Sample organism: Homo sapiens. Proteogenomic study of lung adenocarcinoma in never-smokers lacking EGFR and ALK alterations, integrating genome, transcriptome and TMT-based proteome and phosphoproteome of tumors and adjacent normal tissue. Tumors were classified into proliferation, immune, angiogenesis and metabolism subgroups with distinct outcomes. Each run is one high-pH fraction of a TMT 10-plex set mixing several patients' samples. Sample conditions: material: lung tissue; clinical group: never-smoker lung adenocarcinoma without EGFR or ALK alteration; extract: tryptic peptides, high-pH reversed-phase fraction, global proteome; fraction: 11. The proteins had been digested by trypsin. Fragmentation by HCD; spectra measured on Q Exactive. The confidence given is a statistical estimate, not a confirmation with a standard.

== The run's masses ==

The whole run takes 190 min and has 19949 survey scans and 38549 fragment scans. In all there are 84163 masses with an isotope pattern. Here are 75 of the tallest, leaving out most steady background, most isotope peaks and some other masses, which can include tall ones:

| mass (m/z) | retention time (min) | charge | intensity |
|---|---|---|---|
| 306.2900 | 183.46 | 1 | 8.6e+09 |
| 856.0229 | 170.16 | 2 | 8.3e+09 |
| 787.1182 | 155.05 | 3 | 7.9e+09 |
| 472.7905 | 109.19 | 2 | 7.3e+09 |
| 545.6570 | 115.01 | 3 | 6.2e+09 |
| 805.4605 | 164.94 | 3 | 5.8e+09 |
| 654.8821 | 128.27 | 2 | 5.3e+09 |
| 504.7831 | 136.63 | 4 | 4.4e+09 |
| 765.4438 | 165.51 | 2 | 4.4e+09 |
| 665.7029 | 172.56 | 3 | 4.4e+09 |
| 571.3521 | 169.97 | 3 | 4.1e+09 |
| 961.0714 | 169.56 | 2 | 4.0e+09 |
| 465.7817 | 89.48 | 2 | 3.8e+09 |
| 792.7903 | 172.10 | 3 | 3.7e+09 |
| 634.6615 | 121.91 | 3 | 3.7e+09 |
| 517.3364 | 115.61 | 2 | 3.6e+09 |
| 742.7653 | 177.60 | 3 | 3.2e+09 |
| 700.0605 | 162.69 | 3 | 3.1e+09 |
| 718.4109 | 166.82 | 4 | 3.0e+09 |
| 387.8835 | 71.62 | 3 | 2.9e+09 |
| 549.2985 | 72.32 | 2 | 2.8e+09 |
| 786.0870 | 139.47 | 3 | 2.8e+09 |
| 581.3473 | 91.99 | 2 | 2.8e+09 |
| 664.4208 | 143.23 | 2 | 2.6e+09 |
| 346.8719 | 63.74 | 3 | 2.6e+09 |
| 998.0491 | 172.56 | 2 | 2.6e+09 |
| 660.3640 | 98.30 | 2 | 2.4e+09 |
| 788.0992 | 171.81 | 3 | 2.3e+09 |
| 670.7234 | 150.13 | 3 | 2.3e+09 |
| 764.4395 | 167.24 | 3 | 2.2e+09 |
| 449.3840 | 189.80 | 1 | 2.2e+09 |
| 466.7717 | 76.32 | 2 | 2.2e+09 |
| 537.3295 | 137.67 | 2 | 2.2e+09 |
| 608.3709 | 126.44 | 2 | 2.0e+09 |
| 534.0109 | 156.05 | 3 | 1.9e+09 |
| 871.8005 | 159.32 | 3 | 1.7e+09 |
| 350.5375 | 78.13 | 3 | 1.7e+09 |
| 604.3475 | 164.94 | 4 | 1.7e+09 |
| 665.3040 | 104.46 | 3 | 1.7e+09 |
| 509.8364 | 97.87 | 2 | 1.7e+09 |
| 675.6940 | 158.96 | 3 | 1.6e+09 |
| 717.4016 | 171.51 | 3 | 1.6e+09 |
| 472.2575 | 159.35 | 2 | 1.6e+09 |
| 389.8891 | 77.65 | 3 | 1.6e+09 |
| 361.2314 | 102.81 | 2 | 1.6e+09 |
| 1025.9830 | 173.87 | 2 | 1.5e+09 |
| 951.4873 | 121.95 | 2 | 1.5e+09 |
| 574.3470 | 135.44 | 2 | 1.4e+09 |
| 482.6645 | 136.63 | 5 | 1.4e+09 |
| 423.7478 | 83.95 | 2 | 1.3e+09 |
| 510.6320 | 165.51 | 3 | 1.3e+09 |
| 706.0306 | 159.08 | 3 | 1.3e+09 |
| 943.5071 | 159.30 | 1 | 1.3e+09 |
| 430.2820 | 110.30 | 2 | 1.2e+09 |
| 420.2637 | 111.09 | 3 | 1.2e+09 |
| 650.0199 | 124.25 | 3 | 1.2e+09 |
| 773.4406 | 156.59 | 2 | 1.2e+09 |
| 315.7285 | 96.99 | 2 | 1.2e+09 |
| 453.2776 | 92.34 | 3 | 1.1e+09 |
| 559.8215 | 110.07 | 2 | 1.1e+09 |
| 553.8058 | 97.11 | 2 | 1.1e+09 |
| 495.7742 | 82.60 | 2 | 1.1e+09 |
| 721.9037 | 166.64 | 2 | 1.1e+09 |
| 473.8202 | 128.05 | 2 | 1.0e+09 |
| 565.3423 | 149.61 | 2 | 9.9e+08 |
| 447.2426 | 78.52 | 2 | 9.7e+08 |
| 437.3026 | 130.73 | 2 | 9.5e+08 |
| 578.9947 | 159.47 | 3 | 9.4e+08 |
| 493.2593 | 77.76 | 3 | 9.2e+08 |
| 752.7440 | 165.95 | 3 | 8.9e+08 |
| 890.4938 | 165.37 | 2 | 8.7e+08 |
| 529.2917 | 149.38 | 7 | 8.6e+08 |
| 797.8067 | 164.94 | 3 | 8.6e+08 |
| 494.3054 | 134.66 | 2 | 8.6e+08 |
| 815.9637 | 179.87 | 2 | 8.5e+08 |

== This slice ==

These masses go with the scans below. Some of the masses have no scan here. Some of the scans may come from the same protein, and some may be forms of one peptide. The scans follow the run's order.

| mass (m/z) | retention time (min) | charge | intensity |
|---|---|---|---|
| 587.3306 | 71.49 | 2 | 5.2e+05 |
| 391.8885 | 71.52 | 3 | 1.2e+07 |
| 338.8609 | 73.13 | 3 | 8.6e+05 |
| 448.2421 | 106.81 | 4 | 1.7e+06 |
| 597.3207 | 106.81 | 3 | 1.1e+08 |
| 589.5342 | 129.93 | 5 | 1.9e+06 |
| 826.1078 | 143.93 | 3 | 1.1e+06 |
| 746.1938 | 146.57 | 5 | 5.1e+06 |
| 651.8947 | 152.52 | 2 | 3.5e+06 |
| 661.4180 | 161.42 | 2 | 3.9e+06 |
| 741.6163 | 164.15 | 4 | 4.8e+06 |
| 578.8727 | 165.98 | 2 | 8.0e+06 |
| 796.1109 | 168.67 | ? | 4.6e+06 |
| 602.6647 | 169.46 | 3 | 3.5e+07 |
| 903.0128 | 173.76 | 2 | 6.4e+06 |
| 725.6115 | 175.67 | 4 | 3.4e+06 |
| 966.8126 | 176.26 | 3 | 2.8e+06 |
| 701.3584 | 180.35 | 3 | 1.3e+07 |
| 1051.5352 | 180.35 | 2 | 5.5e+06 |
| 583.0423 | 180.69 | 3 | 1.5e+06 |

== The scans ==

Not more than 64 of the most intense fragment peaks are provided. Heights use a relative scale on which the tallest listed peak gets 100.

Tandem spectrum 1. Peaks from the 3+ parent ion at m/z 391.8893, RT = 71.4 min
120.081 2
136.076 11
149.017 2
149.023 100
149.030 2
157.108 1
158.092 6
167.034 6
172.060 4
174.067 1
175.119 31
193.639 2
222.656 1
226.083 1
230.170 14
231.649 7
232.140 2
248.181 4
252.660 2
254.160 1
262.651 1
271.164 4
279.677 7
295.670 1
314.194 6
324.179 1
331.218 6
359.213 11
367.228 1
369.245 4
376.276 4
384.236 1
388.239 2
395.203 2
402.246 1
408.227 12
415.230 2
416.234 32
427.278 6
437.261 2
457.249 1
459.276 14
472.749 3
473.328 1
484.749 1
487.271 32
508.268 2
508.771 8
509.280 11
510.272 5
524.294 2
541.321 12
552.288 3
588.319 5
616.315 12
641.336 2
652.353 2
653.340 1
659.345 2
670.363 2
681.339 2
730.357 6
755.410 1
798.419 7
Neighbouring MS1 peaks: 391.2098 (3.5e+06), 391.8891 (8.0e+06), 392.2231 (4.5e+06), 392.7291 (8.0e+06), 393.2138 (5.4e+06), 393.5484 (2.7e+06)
Peptide: [+229.1629]-EGAENLRR
Probability correct: 0.99
Source protein: Serine/threonine-protein kinase N1 (PKN1, Q16512)
Explained peaks:
120.081 2 n/a
136.076 11 n/a
149.017 2 n/a
149.023 100 n/a
149.030 2 n/a
157.108 1 y1-18
158.092 6 y1-17
167.034 6 n/a
172.060 4 n/a
174.067 1 n/a
175.119 31 y1
193.639 2 n/a
222.656 1 y3^2+
226.083 1 n/a
230.170 14 intact tag
231.649 7 n/a
232.140 2 n/a
248.181 4 n/a
252.660 2 n/a
254.160 1 n/a
262.651 1 n/a
271.164 4 y4-17^2+
279.677 7 y4^2+
295.670 1 n/a
314.194 6 y2-17
324.179 1 n/a
331.218 6 y2
359.213 11 b1
367.228 1 n/a
369.245 4 n/a
376.276 4 n/a
384.236 1 internal NLR
388.239 2 a2
395.203 2 n/a
402.246 1 n/a
408.227 12 y7^2+
415.230 2 n/a
416.234 32 b2
427.278 6 y3-17
437.261 2 n/a
457.249 1 n/a
459.276 14 a3
472.749 3 n/a
473.328 1 n/a
484.749 1 n/a
487.271 32 b3
508.268 2 n/a
508.771 8 n/a
509.280 11 n/a
510.272 5 n/a
524.294 2 n/a
541.321 12 y4-17
552.288 3 n/a
588.319 5 a4
616.315 12 b4
641.336 2 n/a
652.353 2 n/a
653.340 1 n/a
659.345 2 n/a
670.363 2 y5-17
681.339 2 n/a
730.357 6 b5
755.410 1 n/a
798.419 7 y7-17

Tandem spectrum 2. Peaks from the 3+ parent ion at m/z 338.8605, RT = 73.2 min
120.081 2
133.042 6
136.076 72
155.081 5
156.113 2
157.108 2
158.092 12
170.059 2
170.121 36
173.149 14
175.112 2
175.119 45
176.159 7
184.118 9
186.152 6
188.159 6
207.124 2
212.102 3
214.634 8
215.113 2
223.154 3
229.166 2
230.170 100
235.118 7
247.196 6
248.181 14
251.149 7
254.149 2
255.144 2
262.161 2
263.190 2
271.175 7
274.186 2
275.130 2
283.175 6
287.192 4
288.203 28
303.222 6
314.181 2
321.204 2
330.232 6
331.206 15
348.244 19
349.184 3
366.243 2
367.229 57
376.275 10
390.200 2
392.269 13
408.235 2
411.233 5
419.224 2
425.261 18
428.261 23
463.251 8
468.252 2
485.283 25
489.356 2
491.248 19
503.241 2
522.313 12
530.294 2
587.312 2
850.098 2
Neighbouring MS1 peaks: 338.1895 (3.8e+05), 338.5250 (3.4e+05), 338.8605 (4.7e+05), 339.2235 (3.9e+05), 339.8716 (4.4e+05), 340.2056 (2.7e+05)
Peptide: [+229.1629]-HYGPGVR
Probability correct: 0.99
Source protein: F-box only protein 50 (NCCRP1, Q6ZVX7)
Explained peaks:
120.081 2 n/a
133.042 6 n/a
136.076 72 immonium Y
155.081 5 internal GP
156.113 2 n/a
157.108 2 y1-18
158.092 12 y1-17
170.059 2 n/a
170.121 36 n/a
173.149 14 n/a
175.112 2 n/a
175.119 45 y1
176.159 7 n/a
184.118 9 b1^2+
186.152 6 n/a
188.159 6 n/a
207.124 2 n/a
212.102 3 internal GPG
214.634 8 y4^2+
215.113 2 n/a
223.154 3 n/a
229.166 2 n/a
230.170 100 intact tag
235.118 7 n/a
247.196 6 n/a
248.181 14 n/a
251.149 7 n/a
254.149 2 internal PGV
255.144 2 n/a
262.161 2 n/a
263.190 2 n/a
271.175 7 n/a
274.186 2 y2
275.130 2 n/a
283.175 6 n/a
287.192 4 n/a
288.203 28 n/a
303.222 6 n/a
314.181 2 y3-17
321.204 2 n/a
330.232 6 n/a
331.206 15 y3
348.244 19 n/a
349.184 3 n/a
366.243 2 n/a
367.229 57 b1
376.275 10 n/a
390.200 2 n/a
392.269 13 n/a
408.235 2 n/a
411.233 5 y4-17
419.224 2 n/a
425.261 18 n/a
428.261 23 y4
463.251 8 n/a
468.252 2 y5-17
485.283 25 y5
489.356 2 n/a
491.248 19 n/a
503.241 2 n/a
522.313 12 n/a
530.294 2 b2
587.312 2 b3
850.098 2 n/a

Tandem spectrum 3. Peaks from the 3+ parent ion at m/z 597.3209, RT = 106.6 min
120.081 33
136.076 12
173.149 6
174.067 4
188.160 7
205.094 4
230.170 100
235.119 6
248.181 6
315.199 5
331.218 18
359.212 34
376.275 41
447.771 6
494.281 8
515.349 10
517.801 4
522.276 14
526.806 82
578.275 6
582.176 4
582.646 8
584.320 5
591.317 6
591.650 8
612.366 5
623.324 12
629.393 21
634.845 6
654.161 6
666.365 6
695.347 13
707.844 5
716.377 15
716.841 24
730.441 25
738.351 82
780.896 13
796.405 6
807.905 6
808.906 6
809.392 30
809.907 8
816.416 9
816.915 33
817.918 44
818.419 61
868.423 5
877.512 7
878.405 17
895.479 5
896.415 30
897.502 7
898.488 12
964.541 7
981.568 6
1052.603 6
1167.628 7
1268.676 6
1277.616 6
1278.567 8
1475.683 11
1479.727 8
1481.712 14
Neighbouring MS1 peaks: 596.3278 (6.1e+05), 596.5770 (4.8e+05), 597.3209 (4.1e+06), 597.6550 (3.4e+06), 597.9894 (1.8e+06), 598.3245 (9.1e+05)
Peptide: [+229.1629]-EYTDASFTNRK[+229.1629]
Probability correct: 0.99
Source protein: Ceruloplasmin (CP, P00450)
Explained peaks:
120.081 33 immonium F
136.076 12 immonium Y
173.149 6 n/a
174.067 4 n/a
188.160 7 n/a
205.094 4 n/a
230.170 100 intact tag
235.119 6 n/a
248.181 6 n/a
315.199 5 y3-17^2+
331.218 18 a1
359.212 34 b1
376.275 41 y1
447.771 6 y5^2+
494.281 8 a2
515.349 10 y2-17
517.801 4 y7-18^2+
522.276 14 b2
526.806 82 y7^2+
578.275 6 n/a
582.176 4 n/a
582.646 8 n/a
584.320 5 y8^2+
591.317 6 prec-18^3+
591.650 8 prec-17^3+
612.366 5 n/a
623.324 12 b3
629.393 21 y3-17
634.845 6 y9^2+
654.161 6 n/a
666.365 6 n/a
695.347 13 n/a
707.844 5 b10^2+
716.377 15 y10^2+
716.841 24 n/a
730.441 25 y4-17
738.351 82 b4
780.896 13 n/a
796.405 6 n/a
807.905 6 n/a
808.906 6 n/a
809.392 30 b5
809.907 8 n/a
816.416 9 n/a
816.915 33 n/a
817.918 44 n/a
818.419 61 n/a
868.423 5 a6
877.512 7 y5-17
878.405 17 b6-18
895.479 5 prec^2+
896.415 30 b6
897.502 7 n/a
898.488 12 n/a
964.541 7 y6-17
981.568 6 y6
1052.603 6 y7
1167.628 7 y8
1268.676 6 y9
1277.616 6 n/a
1278.567 8 n/a
1475.683 11 n/a
1479.727 8 n/a
1481.712 14 n/a

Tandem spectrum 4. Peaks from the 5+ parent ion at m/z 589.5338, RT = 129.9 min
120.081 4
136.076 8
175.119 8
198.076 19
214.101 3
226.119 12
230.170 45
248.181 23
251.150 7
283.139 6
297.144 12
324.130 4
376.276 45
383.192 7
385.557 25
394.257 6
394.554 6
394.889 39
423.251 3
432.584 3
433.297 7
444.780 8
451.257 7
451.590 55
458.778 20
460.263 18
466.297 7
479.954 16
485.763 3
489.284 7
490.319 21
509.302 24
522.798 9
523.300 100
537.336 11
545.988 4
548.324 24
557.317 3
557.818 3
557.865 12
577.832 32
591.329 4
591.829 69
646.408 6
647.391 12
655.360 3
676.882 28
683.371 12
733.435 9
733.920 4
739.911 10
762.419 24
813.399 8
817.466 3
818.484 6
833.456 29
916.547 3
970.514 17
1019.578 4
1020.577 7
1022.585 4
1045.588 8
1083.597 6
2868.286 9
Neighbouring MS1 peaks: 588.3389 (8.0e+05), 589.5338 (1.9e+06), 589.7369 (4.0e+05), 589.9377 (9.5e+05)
Peptide: [+229.1629]-K[+229.1629]AEEEHLGILGPQLHADVGDK[+229.1629]
Probability correct: 0.99
Source protein: Ceruloplasmin (CP, P00450)
Explained peaks:
120.081 4 n/a
136.076 8 n/a
175.119 8 n/a
198.076 19 n/a
214.101 3 n/a
226.119 12 internal PQ
230.170 45 intact tag
248.181 23 n/a
251.150 7 internal HL
283.139 6 internal GPQ
297.144 12 n/a
324.130 4 internal HAD
376.276 45 y1
383.192 7 n/a
385.557 25 n/a
394.257 6 b3^2+
394.554 6 n/a
394.889 39 b6^3+
423.251 3 n/a
432.584 3 b7^3+
433.297 7 n/a
444.780 8 n/a
451.257 7 n/a
451.590 55 b8^3+
458.778 20 b4^2+
460.263 18 n/a
466.297 7 n/a
479.954 16 n/a
485.763 3 y7^2+
489.284 7 b9^3+
490.319 21 n/a
509.302 24 n/a
522.798 9 n/a
523.300 100 b5^2+
537.336 11 n/a
545.988 4 b11^3+
548.324 24 y3
557.317 3 n/a
557.818 3 n/a
557.865 12 n/a
577.832 32 n/a
591.329 4 n/a
591.829 69 b6^2+
646.408 6 n/a
647.391 12 y4
655.360 3 n/a
676.882 28 b8^2+
683.371 12 y11^2+
733.435 9 n/a
733.920 4 n/a
739.911 10 y12^2+
762.419 24 y5
813.399 8 n/a
817.466 3 n/a
818.484 6 b11^2+
833.456 29 y6
916.547 3 b4
970.514 17 y7
1019.578 4 n/a
1020.577 7 n/a
1022.585 4 n/a
1045.588 8 b5
1083.597 6 y8
2868.286 9 n/a

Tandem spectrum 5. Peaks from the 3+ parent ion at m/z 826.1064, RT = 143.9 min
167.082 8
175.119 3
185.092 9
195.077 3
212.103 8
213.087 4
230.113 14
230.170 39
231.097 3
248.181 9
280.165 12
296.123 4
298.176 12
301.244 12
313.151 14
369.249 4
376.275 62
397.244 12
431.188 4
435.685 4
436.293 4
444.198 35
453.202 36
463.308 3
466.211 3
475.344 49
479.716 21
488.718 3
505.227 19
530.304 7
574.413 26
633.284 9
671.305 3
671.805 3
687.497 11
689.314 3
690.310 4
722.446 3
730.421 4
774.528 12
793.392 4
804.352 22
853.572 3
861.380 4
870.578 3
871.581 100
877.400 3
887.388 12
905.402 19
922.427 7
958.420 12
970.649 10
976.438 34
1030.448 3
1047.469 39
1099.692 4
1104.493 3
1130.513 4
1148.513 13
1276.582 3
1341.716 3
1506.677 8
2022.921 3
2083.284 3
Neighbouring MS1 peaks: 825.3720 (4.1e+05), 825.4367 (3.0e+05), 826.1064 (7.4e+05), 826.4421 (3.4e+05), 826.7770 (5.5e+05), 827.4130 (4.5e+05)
Peptide: [+229.1629]-C[+57.0215]DQGNTAATQTEVPSLVVK[+229.1629]
Probability correct: 0.99
Source protein: MORC family CW-type zinc finger protein 3 (MORC3, Q14149)
Explained peaks:
167.082 8 internal PS-18
175.119 3 n/a
185.092 9 internal PS
195.077 3 n/a
212.103 8 internal TQ-18
213.087 4 internal TE-18
230.113 14 internal TQ
230.170 39 intact tag
231.097 3 internal TE
248.181 9 n/a
280.165 12 internal PSL-18
296.123 4 n/a
298.176 12 internal PSL
301.244 12 n/a
313.151 14 n/a
369.249 4 n/a
376.275 62 y1
397.244 12 internal VPSL
431.188 4 n/a
435.685 4 n/a
436.293 4 y6^2+
444.198 35 n/a
453.202 36 n/a
463.308 3 n/a
466.211 3 n/a
475.344 49 y2
479.716 21 n/a
488.718 3 n/a
505.227 19 b2
530.304 7 n/a
574.413 26 y3
633.284 9 b3
671.305 3 n/a
671.805 3 n/a
687.497 11 y4
689.314 3 n/a
690.310 4 b4
722.446 3 n/a
730.421 4 n/a
774.528 12 y5
793.392 4 n/a
804.352 22 b5
853.572 3 y6-18
861.380 4 n/a
870.578 3 n/a
871.581 100 y6
877.400 3 a6
887.388 12 b6-18
905.402 19 b6
922.427 7 n/a
958.420 12 b7-18
970.649 10 y7
976.438 34 b7
1030.448 3 b8-17
1047.469 39 b8
1099.692 4 y8
1104.493 3 n/a
1130.513 4 b9-18
1148.513 13 b9
1276.582 3 b10
1341.716 3 n/a
1506.677 8 b12
2022.921 3 n/a
2083.284 3 n/a

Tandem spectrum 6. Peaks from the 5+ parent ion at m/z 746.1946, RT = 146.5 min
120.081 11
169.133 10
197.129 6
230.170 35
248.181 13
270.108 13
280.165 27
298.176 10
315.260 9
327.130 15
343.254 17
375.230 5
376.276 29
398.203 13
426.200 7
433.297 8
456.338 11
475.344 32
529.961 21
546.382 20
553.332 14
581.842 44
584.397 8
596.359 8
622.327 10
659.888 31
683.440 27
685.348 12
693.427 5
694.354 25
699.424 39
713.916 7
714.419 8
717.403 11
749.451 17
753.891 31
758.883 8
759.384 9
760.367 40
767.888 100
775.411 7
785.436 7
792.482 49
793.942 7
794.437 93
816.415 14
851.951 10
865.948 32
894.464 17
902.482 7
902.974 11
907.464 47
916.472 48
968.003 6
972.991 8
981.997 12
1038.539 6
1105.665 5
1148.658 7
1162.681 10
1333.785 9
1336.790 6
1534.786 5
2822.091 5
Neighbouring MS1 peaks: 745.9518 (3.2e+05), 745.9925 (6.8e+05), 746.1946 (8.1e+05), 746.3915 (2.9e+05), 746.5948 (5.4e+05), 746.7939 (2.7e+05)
Peptide: [+229.1629]-SQAEDVRVEGSFPVTMLPGDGVGPELM[+15.9949]HAVK[+229.1629]
Probability correct: 0.90
Source protein: Isocitrate dehydrogenase [NAD] subunit beta, mitochondrial (IDH3B, O43837)
Explained peaks:
120.081 11 immonium F
169.133 10 internal PV-28
197.129 6 internal PV
230.170 35 intact tag
248.181 13 n/a
270.108 13 internal PGD
280.165 27 internal PVT-18
298.176 10 internal PVT
315.260 9 n/a
327.130 15 internal PGDG
343.254 17 n/a
375.230 5 n/a
376.276 29 y1
398.203 13 n/a
426.200 7 internal PGDGV
433.297 8 n/a
456.338 11 n/a
475.344 32 y2
529.961 21 n/a
546.382 20 y3
553.332 14 n/a
581.842 44 n/a
584.397 8 n/a
596.359 8 n/a
622.327 10 b9^2+
659.888 31 n/a
683.440 27 y4
685.348 12 b11-18^2+
693.427 5 n/a
694.354 25 b11^2+
699.424 39 n/a
713.916 7 n/a
714.419 8 n/a
717.403 11 n/a
749.451 17 n/a
753.891 31 n/a
758.883 8 b12-18^2+
759.384 9 b12-18^2+ M+1
760.367 40 b5
767.888 100 b12^2+
775.411 7 n/a
785.436 7 n/a
792.482 49 n/a
793.942 7 n/a
794.437 93 n/a
816.415 14 b13^2+
851.951 10 n/a
865.948 32 b14^2+
894.464 17 n/a
902.482 7 n/a
902.974 11 n/a
907.464 47 b15-18^2+
916.472 48 b15^2+
968.003 6 n/a
972.991 8 b16-18^2+
981.997 12 b16^2+
1038.539 6 b17^2+
1105.665 5 n/a
1148.658 7 n/a
1162.681 10 y9-64
1333.785 9 n/a
1336.790 6 n/a
1534.786 5 n/a
2822.091 5 n/a

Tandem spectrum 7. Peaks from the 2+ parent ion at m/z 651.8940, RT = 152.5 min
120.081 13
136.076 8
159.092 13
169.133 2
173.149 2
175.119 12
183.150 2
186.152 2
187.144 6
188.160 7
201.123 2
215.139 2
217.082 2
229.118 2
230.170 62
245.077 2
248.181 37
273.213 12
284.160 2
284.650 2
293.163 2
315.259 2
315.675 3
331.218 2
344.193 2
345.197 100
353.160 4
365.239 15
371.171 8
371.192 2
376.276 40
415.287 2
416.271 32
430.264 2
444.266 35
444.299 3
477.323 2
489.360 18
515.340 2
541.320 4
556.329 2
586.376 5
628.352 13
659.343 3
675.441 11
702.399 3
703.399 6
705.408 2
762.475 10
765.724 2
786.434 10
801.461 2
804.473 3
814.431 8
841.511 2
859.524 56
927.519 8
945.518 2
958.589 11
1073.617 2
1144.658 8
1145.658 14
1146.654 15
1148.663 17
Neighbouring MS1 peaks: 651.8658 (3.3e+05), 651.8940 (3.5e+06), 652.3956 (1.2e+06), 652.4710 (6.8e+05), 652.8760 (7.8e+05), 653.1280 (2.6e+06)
Peptide: [+229.1629]-DVPSWLK[+229.1629]
Probability correct: 0.99
Source protein: Protein Smaug homolog 2 (SAMD4B, Q5PRF9)
Explained peaks:
120.081 13 n/a
136.076 8 n/a
159.092 13 immonium W
169.133 2 n/a
173.149 2 n/a
175.119 12 n/a
183.150 2 n/a
186.152 2 n/a
187.144 6 n/a
188.160 7 n/a
201.123 2 n/a
215.139 2 n/a
217.082 2 n/a
229.118 2 n/a
230.170 62 intact tag
245.077 2 n/a
248.181 37 n/a
273.213 12 n/a
284.160 2 internal VPS
284.650 2 n/a
293.163 2 n/a
315.259 2 n/a
315.675 3 n/a
331.218 2 n/a
344.193 2 n/a
345.197 100 b1
353.160 4 internal PSW-18
365.239 15 n/a
371.171 8 internal PSW
371.192 2 n/a
376.276 40 y1
415.287 2 n/a
416.271 32 a2
430.264 2 y5^2+
444.266 35 b2
444.299 3 n/a
477.323 2 n/a
489.360 18 y2
515.340 2 n/a
541.320 4 b3
556.329 2 n/a
586.376 5 n/a
628.352 13 b4
659.343 3 n/a
675.441 11 y3
702.399 3 n/a
703.399 6 n/a
705.408 2 n/a
762.475 10 y4
765.724 2 n/a
786.434 10 a5
801.461 2 n/a
804.473 3 n/a
814.431 8 b5
841.511 2 y5-18
859.524 56 y5
927.519 8 b6
945.518 2 n/a
958.589 11 y6
1073.617 2 n/a
1144.658 8 n/a
1145.658 14 n/a
1146.654 15 n/a
1148.663 17 n/a

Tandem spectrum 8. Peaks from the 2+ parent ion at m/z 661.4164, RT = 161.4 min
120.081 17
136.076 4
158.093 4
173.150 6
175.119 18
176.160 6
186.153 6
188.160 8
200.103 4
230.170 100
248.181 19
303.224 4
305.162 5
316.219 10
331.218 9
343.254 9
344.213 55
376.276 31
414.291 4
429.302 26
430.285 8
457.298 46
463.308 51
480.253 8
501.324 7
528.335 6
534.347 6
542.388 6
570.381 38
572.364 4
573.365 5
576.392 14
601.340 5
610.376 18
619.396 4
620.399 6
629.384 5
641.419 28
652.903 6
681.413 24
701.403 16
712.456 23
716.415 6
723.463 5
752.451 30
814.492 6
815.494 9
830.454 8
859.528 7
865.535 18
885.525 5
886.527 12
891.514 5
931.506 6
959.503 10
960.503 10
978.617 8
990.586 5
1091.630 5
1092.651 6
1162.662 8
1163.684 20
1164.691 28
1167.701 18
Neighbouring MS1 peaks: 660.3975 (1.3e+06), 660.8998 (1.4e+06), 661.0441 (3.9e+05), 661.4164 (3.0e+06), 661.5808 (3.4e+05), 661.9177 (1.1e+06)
Peptide: [+229.1629]-NLLAAFSK[+229.1629]
Probability correct: 0.99
Source protein: Cohesin subunit SA-1 (STAG1, Q8WVM7)
Explained peaks:
120.081 17 immonium F
136.076 4 n/a
158.093 4 n/a
173.150 6 n/a
175.119 18 n/a
176.160 6 n/a
186.153 6 n/a
188.160 8 n/a
200.103 4 n/a
230.170 100 intact tag
248.181 19 n/a
303.224 4 n/a
305.162 5 n/a
316.219 10 a1
331.218 9 n/a
343.254 9 n/a
344.213 55 b1
376.276 31 y1
414.291 4 n/a
429.302 26 a2
430.285 8 n/a
457.298 46 b2
463.308 51 y2
480.253 8 n/a
501.324 7 n/a
528.335 6 n/a
534.347 6 n/a
542.388 6 a3
570.381 38 b3
572.364 4 n/a
573.365 5 n/a
576.392 14 n/a
601.340 5 n/a
610.376 18 y3
619.396 4 n/a
620.399 6 n/a
629.384 5 n/a
641.419 28 b4
652.903 6 prec-17^2+
681.413 24 y4
701.403 16 n/a
712.456 23 b5
716.415 6 n/a
723.463 5 n/a
752.451 30 y5
814.492 6 n/a
815.494 9 n/a
830.454 8 n/a
859.528 7 b6
865.535 18 y6
885.525 5 n/a
886.527 12 n/a
891.514 5 n/a
931.506 6 n/a
959.503 10 n/a
960.503 10 n/a
978.617 8 y7
990.586 5 n/a
1091.630 5 n/a
1092.651 6 n/a
1162.662 8 n/a
1163.684 20 n/a
1164.691 28 n/a
1167.701 18 n/a
Likely interfering peptide: [+229.1629]-TVAAELAIFR (2+), giving y1 at 175.12 | b2 at 430.29 | b3 at 501.32 | b4 at 572.36 | y5 at 619.40 | b5 at 701.40 | b6 at 814.49 | b7 at 885.53

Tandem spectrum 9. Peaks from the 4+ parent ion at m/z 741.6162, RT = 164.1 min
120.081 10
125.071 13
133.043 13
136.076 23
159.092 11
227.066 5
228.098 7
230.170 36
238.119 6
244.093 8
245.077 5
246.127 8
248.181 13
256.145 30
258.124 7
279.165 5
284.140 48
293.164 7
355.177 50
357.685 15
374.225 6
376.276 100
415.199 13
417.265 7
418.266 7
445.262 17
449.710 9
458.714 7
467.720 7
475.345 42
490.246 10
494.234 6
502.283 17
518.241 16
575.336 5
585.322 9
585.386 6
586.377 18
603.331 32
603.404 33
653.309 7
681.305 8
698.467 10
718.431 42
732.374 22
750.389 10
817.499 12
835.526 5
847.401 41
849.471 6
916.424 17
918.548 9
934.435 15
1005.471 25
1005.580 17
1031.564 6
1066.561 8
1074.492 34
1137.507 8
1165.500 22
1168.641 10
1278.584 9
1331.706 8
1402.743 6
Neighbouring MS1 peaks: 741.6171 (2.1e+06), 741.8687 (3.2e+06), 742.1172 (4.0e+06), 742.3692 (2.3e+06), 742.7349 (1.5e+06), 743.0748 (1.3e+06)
Peptide: [+229.1629]-SGAGTEDSAC[+57.0215]IPWAYYSTVDQVK[+229.1629]
Probability correct: 0.99
Source protein: Ceruloplasmin (CP, P00450)
Explained peaks:
120.081 10 n/a
125.071 13 n/a
133.043 13 immonium C(cam)
136.076 23 immonium Y
159.092 11 immonium W
227.066 5 internal ED-18
228.098 7 n/a
230.170 36 intact tag
238.119 6 n/a
244.093 8 internal DQ
245.077 5 internal ED
246.127 8 n/a
248.181 13 n/a
256.145 30 internal PW-28
258.124 7 internal WA
279.165 5 n/a
284.140 48 internal PW
293.164 7 n/a
355.177 50 internal PWA
357.685 15 n/a
374.225 6 b2
376.276 100 y1
415.199 13 n/a
417.265 7 a3
418.266 7 n/a
445.262 17 b3
449.710 9 n/a
458.714 7 n/a
467.720 7 n/a
475.345 42 y2
490.246 10 n/a
494.234 6 n/a
502.283 17 b4
518.241 16 internal PWAY
575.336 5 a5
585.322 9 b5-18
585.386 6 n/a
586.377 18 y3-17
603.331 32 b5
603.404 33 y3
653.309 7 n/a
681.305 8 internal PWAYY
698.467 10 n/a
718.431 42 y4
732.374 22 b6
750.389 10 n/a
817.499 12 y5
835.526 5 n/a
847.401 41 b7
849.471 6 n/a
916.424 17 b8-18
918.548 9 y6
934.435 15 b8
1005.471 25 b9
1005.580 17 y7
1031.564 6 n/a
1066.561 8 n/a
1074.492 34 n/a
1137.507 8 a10
1165.500 22 b10
1168.641 10 y8
1278.584 9 b11
1331.706 8 y9
1402.743 6 y10

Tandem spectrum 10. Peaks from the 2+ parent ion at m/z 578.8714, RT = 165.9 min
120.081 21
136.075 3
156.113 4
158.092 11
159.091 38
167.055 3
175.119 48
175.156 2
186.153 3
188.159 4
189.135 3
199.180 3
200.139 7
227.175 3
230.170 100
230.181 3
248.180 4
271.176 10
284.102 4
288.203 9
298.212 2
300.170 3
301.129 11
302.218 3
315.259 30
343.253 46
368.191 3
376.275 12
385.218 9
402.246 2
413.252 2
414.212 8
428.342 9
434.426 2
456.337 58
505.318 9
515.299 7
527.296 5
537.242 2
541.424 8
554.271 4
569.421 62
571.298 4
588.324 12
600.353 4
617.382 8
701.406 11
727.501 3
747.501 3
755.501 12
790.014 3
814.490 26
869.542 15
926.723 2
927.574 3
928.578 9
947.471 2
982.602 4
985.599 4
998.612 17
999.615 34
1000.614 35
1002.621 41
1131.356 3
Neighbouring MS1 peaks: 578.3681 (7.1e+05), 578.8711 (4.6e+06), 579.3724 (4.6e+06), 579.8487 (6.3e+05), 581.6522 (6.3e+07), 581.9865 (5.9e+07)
Peptide: [+229.1629]-IIIWNLR
Probability correct: 0.99
Source protein: MORC family CW-type zinc finger protein 3 (MORC3, Q14149)
Explained peaks:
120.081 21 n/a
136.075 3 n/a
156.113 4 n/a
158.092 11 y1-17
159.091 38 immonium W
167.055 3 n/a
175.119 48 y1
175.156 2 n/a
186.153 3 n/a
188.159 4 n/a
189.135 3 n/a
199.180 3 internal II-28
200.139 7 n/a
227.175 3 internal II
230.170 100 intact tag
230.181 3 n/a
248.180 4 n/a
271.176 10 y2-17
284.102 4 n/a
288.203 9 y2
298.212 2 n/a
300.170 3 internal IW
301.129 11 internal WN
302.218 3 n/a
315.259 30 a1
343.253 46 b1
368.191 3 n/a
376.275 12 n/a
385.218 9 y3-17
402.246 2 y3
413.252 2 internal IIW
414.212 8 internal IWN
428.342 9 a2
434.426 2 n/a
456.337 58 b2
505.318 9 n/a
515.299 7 n/a
527.296 5 internal IIWN
537.242 2 n/a
541.424 8 a3
554.271 4 n/a
569.421 62 b3
571.298 4 y4-17
588.324 12 y4
600.353 4 n/a
617.382 8 n/a
701.406 11 y5
727.501 3 a4
747.501 3 n/a
755.501 12 b4
790.014 3 n/a
814.490 26 y6
869.542 15 b5
926.723 2 n/a
927.574 3 n/a
928.578 9 n/a
947.471 2 n/a
982.602 4 n/a
985.599 4 n/a
998.612 17 n/a
999.615 34 n/a
1000.614 35 n/a
1002.621 41 n/a
1131.356 3 n/a

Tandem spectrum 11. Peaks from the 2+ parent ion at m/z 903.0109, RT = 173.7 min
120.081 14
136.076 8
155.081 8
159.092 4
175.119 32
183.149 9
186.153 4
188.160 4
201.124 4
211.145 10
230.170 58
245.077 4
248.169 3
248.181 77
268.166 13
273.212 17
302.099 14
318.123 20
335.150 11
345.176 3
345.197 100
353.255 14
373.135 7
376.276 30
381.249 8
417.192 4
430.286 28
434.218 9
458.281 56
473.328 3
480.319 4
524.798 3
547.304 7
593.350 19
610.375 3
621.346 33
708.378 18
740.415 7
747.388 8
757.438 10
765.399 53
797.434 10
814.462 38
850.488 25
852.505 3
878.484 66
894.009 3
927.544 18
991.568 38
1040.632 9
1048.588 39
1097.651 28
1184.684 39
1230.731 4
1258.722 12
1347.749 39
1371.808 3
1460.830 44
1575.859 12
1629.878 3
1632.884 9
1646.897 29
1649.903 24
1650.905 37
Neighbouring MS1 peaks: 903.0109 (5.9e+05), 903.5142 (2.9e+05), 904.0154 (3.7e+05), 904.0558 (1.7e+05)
Peptide: [+229.1629]-DLYSGLIGPLIVC[+57.0215]R
Probability correct: 0.99
Source protein: Ceruloplasmin (CP, P00450)
Explained peaks:
120.081 14 n/a
136.076 8 immonium Y
155.081 8 internal GP
159.092 4 n/a
175.119 32 y1
183.149 9 internal PL-28
186.153 4 n/a
188.160 4 n/a
201.124 4 n/a
211.145 10 internal PL
230.170 58 intact tag
245.077 4 n/a
248.169 3 n/a
248.181 77 n/a
268.166 13 internal IGP
273.212 17 n/a
302.099 14 n/a
318.123 20 y2-17
335.150 11 y2
345.176 3 n/a
345.197 100 b1
353.255 14 n/a
373.135 7 n/a
376.276 30 n/a
381.249 8 internal LIGP
417.192 4 y3-17
430.286 28 a2
434.218 9 y3
458.281 56 b2
473.328 3 n/a
480.319 4 n/a
524.798 3 n/a
547.304 7 y4
593.350 19 a3
610.375 3 n/a
621.346 33 b3
708.378 18 b4
740.415 7 y6-17
747.388 8 b5-18
757.438 10 y6
765.399 53 b5
797.434 10 y7-17
814.462 38 y7
850.488 25 a6
852.505 3 n/a
878.484 66 b6
894.009 3 prec-18^2+
927.544 18 y8
991.568 38 b7
1040.632 9 y9
1048.588 39 b8
1097.651 28 y10
1184.684 39 y11
1230.731 4 a10
1258.722 12 b10
1347.749 39 y12
1371.808 3 b11
1460.830 44 y13
1575.859 12 n/a
1629.878 3 n/a
1632.884 9 n/a
1646.897 29 n/a
1649.903 24 n/a
1650.905 37 n/a

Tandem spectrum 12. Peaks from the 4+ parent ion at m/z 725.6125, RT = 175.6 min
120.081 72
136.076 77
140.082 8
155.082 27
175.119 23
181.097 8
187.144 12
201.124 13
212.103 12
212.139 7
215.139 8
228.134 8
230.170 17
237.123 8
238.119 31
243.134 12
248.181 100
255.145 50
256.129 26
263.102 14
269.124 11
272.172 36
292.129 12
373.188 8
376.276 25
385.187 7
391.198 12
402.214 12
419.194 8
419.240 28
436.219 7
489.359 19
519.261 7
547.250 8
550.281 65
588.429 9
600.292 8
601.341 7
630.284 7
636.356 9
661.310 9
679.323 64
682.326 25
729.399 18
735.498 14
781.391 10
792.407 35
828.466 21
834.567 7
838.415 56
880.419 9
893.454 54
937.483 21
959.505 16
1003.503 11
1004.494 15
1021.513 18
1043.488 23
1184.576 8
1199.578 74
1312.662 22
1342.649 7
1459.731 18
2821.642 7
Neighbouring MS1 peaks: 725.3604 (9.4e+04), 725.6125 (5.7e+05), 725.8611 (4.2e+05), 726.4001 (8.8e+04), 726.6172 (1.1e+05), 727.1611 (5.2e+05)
Peptide: [+229.1629]-GVYSSDVFDIFPGTYQTLEMFPR with an M+1 precursor
Probability correct: 0.99
Source protein: Ceruloplasmin (CP, P00450)
Explained peaks:
120.081 72 immonium F
136.076 77 immonium Y
140.082 8 n/a
155.082 27 internal PG
175.119 23 y1
181.097 8 n/a
187.144 12 internal TL-28
201.124 13 n/a
212.103 12 n/a
212.139 7 n/a
215.139 8 internal TL
228.134 8 n/a
230.170 17 intact tag
237.123 8 n/a
238.119 31 internal PGT-18
243.134 12 internal LE
248.181 100 n/a
255.145 50 y2-17
256.129 26 internal PGT
263.102 14 internal FD
269.124 11 n/a
272.172 36 y2
292.129 12 internal YQ
373.188 8 n/a
376.276 25 n/a
385.187 7 n/a
391.198 12 n/a
402.214 12 y3-17
419.194 8 internal PGTY
419.240 28 y3
436.219 7 n/a
489.359 19 n/a
519.261 7 n/a
547.250 8 internal PGTYQ
550.281 65 y4
588.429 9 n/a
600.292 8 n/a
601.341 7 n/a
630.284 7 n/a
636.356 9 b4
661.310 9 y5-18
679.323 64 y5
682.326 25 n/a
729.399 18 n/a
735.498 14 n/a
781.391 10 n/a
792.407 35 y6
828.466 21 n/a
834.567 7 n/a
838.415 56 b6
880.419 9 n/a
893.454 54 y7
937.483 21 b7
959.505 16 n/a
1003.503 11 y8-18
1004.494 15 y8-17
1021.513 18 y8
1043.488 23 n/a
1184.576 8 y9
1199.578 74 b9
1312.662 22 b10
1342.649 7 y11
1459.731 18 b11
2821.642 7 n/a

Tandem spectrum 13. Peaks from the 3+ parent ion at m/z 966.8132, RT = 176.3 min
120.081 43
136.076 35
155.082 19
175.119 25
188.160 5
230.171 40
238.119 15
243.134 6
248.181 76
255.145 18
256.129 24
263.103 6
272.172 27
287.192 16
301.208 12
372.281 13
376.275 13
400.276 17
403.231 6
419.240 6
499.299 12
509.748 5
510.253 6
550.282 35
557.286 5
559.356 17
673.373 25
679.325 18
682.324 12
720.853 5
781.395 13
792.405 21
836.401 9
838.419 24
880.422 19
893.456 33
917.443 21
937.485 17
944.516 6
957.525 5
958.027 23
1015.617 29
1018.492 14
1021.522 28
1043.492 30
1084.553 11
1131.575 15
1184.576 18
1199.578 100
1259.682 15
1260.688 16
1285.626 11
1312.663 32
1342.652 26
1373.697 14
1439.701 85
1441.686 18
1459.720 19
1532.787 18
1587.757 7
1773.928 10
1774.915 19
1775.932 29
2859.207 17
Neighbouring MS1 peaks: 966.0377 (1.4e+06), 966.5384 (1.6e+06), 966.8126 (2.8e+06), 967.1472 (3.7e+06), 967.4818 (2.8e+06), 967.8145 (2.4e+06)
Peptide: [+229.1629]-GVYSSDVFDIFPGTYQTLEMFPR
Probability correct: 0.99
Source protein: Ceruloplasmin (CP, P00450)
Explained peaks:
120.081 43 immonium F
136.076 35 immonium Y
155.082 19 internal PG
175.119 25 y1
188.160 5 n/a
230.171 40 intact tag
238.119 15 internal PGT-18
243.134 6 internal LE
248.181 76 n/a
255.145 18 y2-17
256.129 24 internal PGT
263.103 6 internal FD
272.172 27 y2
287.192 16 b1
301.208 12 n/a
372.281 13 n/a
376.275 13 n/a
400.276 17 n/a
403.231 6 n/a
419.240 6 y3
499.299 12 n/a
509.748 5 n/a
510.253 6 n/a
550.282 35 y4
557.286 5 n/a
559.356 17 n/a
673.373 25 n/a
679.325 18 y5
682.324 12 n/a
720.853 5 n/a
781.395 13 n/a
792.405 21 y6
836.401 9 n/a
838.419 24 b6
880.422 19 n/a
893.456 33 y7
917.443 21 n/a
937.485 17 b7
944.516 6 n/a
957.525 5 n/a
958.027 23 n/a
1015.617 29 n/a
1018.492 14 n/a
1021.522 28 y8
1043.492 30 n/a
1084.553 11 b8
1131.575 15 n/a
1184.576 18 y9
1199.578 100 b9
1259.682 15 n/a
1260.688 16 n/a
1285.626 11 y10
1312.663 32 b10
1342.652 26 y11
1373.697 14 n/a
1439.701 85 y12
1441.686 18 n/a
1459.720 19 b11
1532.787 18 n/a
1587.757 7 n/a
1773.928 10 n/a
1774.915 19 n/a
1775.932 29 n/a
2859.207 17 n/a

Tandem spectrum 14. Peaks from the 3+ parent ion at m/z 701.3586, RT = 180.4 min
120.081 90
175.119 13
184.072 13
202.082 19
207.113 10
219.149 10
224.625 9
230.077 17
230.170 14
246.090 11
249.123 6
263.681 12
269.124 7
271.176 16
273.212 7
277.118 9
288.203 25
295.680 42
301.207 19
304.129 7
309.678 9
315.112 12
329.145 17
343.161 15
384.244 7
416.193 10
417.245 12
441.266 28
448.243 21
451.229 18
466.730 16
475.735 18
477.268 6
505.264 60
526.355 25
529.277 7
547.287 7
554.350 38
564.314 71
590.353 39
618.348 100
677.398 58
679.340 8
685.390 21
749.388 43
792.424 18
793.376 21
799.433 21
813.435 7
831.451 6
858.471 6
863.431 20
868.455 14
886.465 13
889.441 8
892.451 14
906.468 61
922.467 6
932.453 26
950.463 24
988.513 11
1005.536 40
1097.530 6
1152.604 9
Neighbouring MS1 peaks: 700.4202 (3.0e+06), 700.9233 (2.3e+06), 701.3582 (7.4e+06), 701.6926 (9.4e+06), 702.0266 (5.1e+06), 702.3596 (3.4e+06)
Peptide: [+229.1629]-AM[+15.9949]GIMNSFVNDIFERI
Probability correct: 0.99
Source protein: Histone H2B type 1-J (H2BC11, P06899) (or a close relative)
Explained peaks:
120.081 90 immonium F
175.119 13 n/a
184.072 13 internal NS-18
202.082 19 internal NS
207.113 10 n/a
219.149 10 n/a
224.625 9 n/a
230.077 17 internal ND
230.170 14 intact tag
246.090 11 internal MN
249.123 6 internal FE-28
263.681 12 n/a
269.124 7 n/a
271.176 16 y2-17
273.212 7 a1
277.118 9 internal FE
288.203 25 y2
295.680 42 n/a
301.207 19 b1
304.129 7 n/a
309.678 9 n/a
315.112 12 n/a
329.145 17 internal VND
343.161 15 internal NDI
384.244 7 b2-64
416.193 10 internal GIMN
417.245 12 y3
441.266 28 b3-64
448.243 21 b2
451.229 18 n/a
466.730 16 n/a
475.735 18 n/a
477.268 6 a3
505.264 60 b3
526.355 25 n/a
529.277 7 n/a
547.287 7 y4-17
554.350 38 b4-64
564.314 71 y4
590.353 39 a4
618.348 100 b4
677.398 58 y5
679.340 8 n/a
685.390 21 b5-64
749.388 43 b5
792.424 18 y6
793.376 21 n/a
799.433 21 b6-64
813.435 7 n/a
831.451 6 n/a
858.471 6 n/a
863.431 20 b6
868.455 14 n/a
886.465 13 b7-64
889.441 8 y7-17
892.451 14 n/a
906.468 61 y7
922.467 6 a7
932.453 26 b7-18
950.463 24 b7
988.513 11 y8-17
1005.536 40 y8
1097.530 6 b8
1152.604 9 y9

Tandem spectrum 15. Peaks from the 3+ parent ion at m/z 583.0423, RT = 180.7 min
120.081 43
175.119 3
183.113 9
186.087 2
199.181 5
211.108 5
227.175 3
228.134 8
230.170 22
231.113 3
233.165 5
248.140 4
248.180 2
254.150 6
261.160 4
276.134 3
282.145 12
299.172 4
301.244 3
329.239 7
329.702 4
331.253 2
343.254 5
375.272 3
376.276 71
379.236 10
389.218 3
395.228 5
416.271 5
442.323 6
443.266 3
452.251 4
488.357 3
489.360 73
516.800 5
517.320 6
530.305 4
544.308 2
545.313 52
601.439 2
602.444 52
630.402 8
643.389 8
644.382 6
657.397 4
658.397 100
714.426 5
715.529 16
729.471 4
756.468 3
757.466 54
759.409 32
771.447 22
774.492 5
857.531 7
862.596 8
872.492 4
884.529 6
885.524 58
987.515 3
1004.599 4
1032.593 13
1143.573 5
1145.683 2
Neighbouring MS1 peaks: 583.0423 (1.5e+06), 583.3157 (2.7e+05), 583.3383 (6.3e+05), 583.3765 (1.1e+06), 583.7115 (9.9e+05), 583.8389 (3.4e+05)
Peptide: [+229.1629]-VSELVQFLLIK[+229.1629]
Probability correct: 0.99
Source protein: Non-structural maintenance of chromosomes element 3 homolog (NSMCE3, Q96MG7)
Explained peaks:
120.081 43 immonium F
175.119 3 n/a
183.113 9 n/a
186.087 2 n/a
199.181 5 internal LL-28
211.108 5 n/a
227.175 3 internal LL
228.134 8 internal VQ
230.170 22 intact tag
231.113 3 n/a
233.165 5 internal FL-28
248.140 4 internal QF-28
248.180 2 n/a
254.150 6 n/a
261.160 4 internal FL
276.134 3 internal QF
282.145 12 n/a
299.172 4 n/a
301.244 3 a1
329.239 7 b1
329.702 4 n/a
331.253 2 n/a
343.254 5 n/a
375.272 3 n/a
376.276 71 y1
379.236 10 n/a
389.218 3 internal QFL
395.228 5 n/a
416.271 5 b2
442.323 6 n/a
443.266 3 n/a
452.251 4 n/a
488.357 3 n/a
489.360 73 y2
516.800 5 n/a
517.320 6 a3
530.305 4 n/a
544.308 2 n/a
545.313 52 b3
601.439 2 n/a
602.444 52 y3
630.402 8 a4
643.389 8 n/a
644.382 6 n/a
657.397 4 n/a
658.397 100 b4
714.426 5 n/a
715.529 16 y4
729.471 4 a5
756.468 3 n/a
757.466 54 b5
759.409 32 n/a
771.447 22 n/a
774.492 5 n/a
857.531 7 a6
862.596 8 y5
872.492 4 n/a
884.529 6 n/a
885.524 58 b6
987.515 3 n/a
1004.599 4 a7
1032.593 13 b7
1143.573 5 n/a
1145.683 2 b8

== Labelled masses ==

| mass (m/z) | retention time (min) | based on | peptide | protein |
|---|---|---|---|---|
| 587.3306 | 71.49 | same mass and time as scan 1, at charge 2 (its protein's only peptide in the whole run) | [+229.1629]-EGAENLRR | PKN1 (rests on one peptide) |
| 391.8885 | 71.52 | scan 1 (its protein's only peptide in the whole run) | [+229.1629]-EGAENLRR | PKN1 (rests on one peptide) |
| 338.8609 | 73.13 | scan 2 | [+229.1629]-HYGPGVR | NCCRP1 |
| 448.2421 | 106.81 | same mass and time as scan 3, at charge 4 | [+229.1629]-EYTDASFTNRK[+229.1629] | CP |
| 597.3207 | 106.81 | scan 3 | [+229.1629]-EYTDASFTNRK[+229.1629] | CP |
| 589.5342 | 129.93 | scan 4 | [+229.1629]-K[+229.1629]AEEEHLGILGPQLHADVGDK[+229.1629] | CP |
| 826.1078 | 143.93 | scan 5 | [+229.1629]-C[+57.0215]DQGNTAATQTEVPSLVVK[+229.1629] | MORC3 |
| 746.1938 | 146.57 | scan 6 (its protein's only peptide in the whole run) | [+229.1629]-SQAEDVRVEGSFPVTMLPGDGVGPELM[+15.9949]HAVK[+229.1629] | IDH3B (rests on one peptide) |
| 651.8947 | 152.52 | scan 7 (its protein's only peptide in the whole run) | [+229.1629]-DVPSWLK[+229.1629] | SAMD4B (rests on one peptide) |
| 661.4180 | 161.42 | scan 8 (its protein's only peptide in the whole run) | [+229.1629]-NLLAAFSK[+229.1629] | STAG1 (rests on one peptide) |
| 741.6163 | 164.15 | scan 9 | [+229.1629]-SGAGTEDSAC[+57.0215]IPWAYYSTVDQVK[+229.1629] | CP |
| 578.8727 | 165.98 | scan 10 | [+229.1629]-IIIWNLR | MORC3 |
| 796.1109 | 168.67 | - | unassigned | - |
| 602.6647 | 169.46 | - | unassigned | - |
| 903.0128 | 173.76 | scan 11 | [+229.1629]-DLYSGLIGPLIVC[+57.0215]R | CP |
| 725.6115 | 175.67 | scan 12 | [+229.1629]-GVYSSDVFDIFPGTYQTLEMFPR with an M+1 precursor | CP |
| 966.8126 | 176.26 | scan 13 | [+229.1629]-GVYSSDVFDIFPGTYQTLEMFPR | CP |
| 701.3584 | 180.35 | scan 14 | [+229.1629]-AM[+15.9949]GIMNSFVNDIFERI | H2BC11 (or a close relative) |
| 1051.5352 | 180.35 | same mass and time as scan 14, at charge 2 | [+229.1629]-AM[+15.9949]GIMNSFVNDIFERI | H2BC11 (or a close relative) |
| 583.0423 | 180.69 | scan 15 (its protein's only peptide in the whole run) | [+229.1629]-VSELVQFLLIK[+229.1629] | NSMCE3 (rests on one peptide) |

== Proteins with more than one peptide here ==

- Scans 3, 4, 9, 11, 12 and 13: 5 peptides of Ceruloplasmin (CP, P00450). These scans cover residues 427-437, 799-819, 865-901 and 1009-1031 of its 1065 residues.
- Scans 5 and 10: 2 peptides of MORC family CW-type zinc finger protein 3 (MORC3, Q14149). These scans cover residues 196-202 and 632-650 of its 939 residues.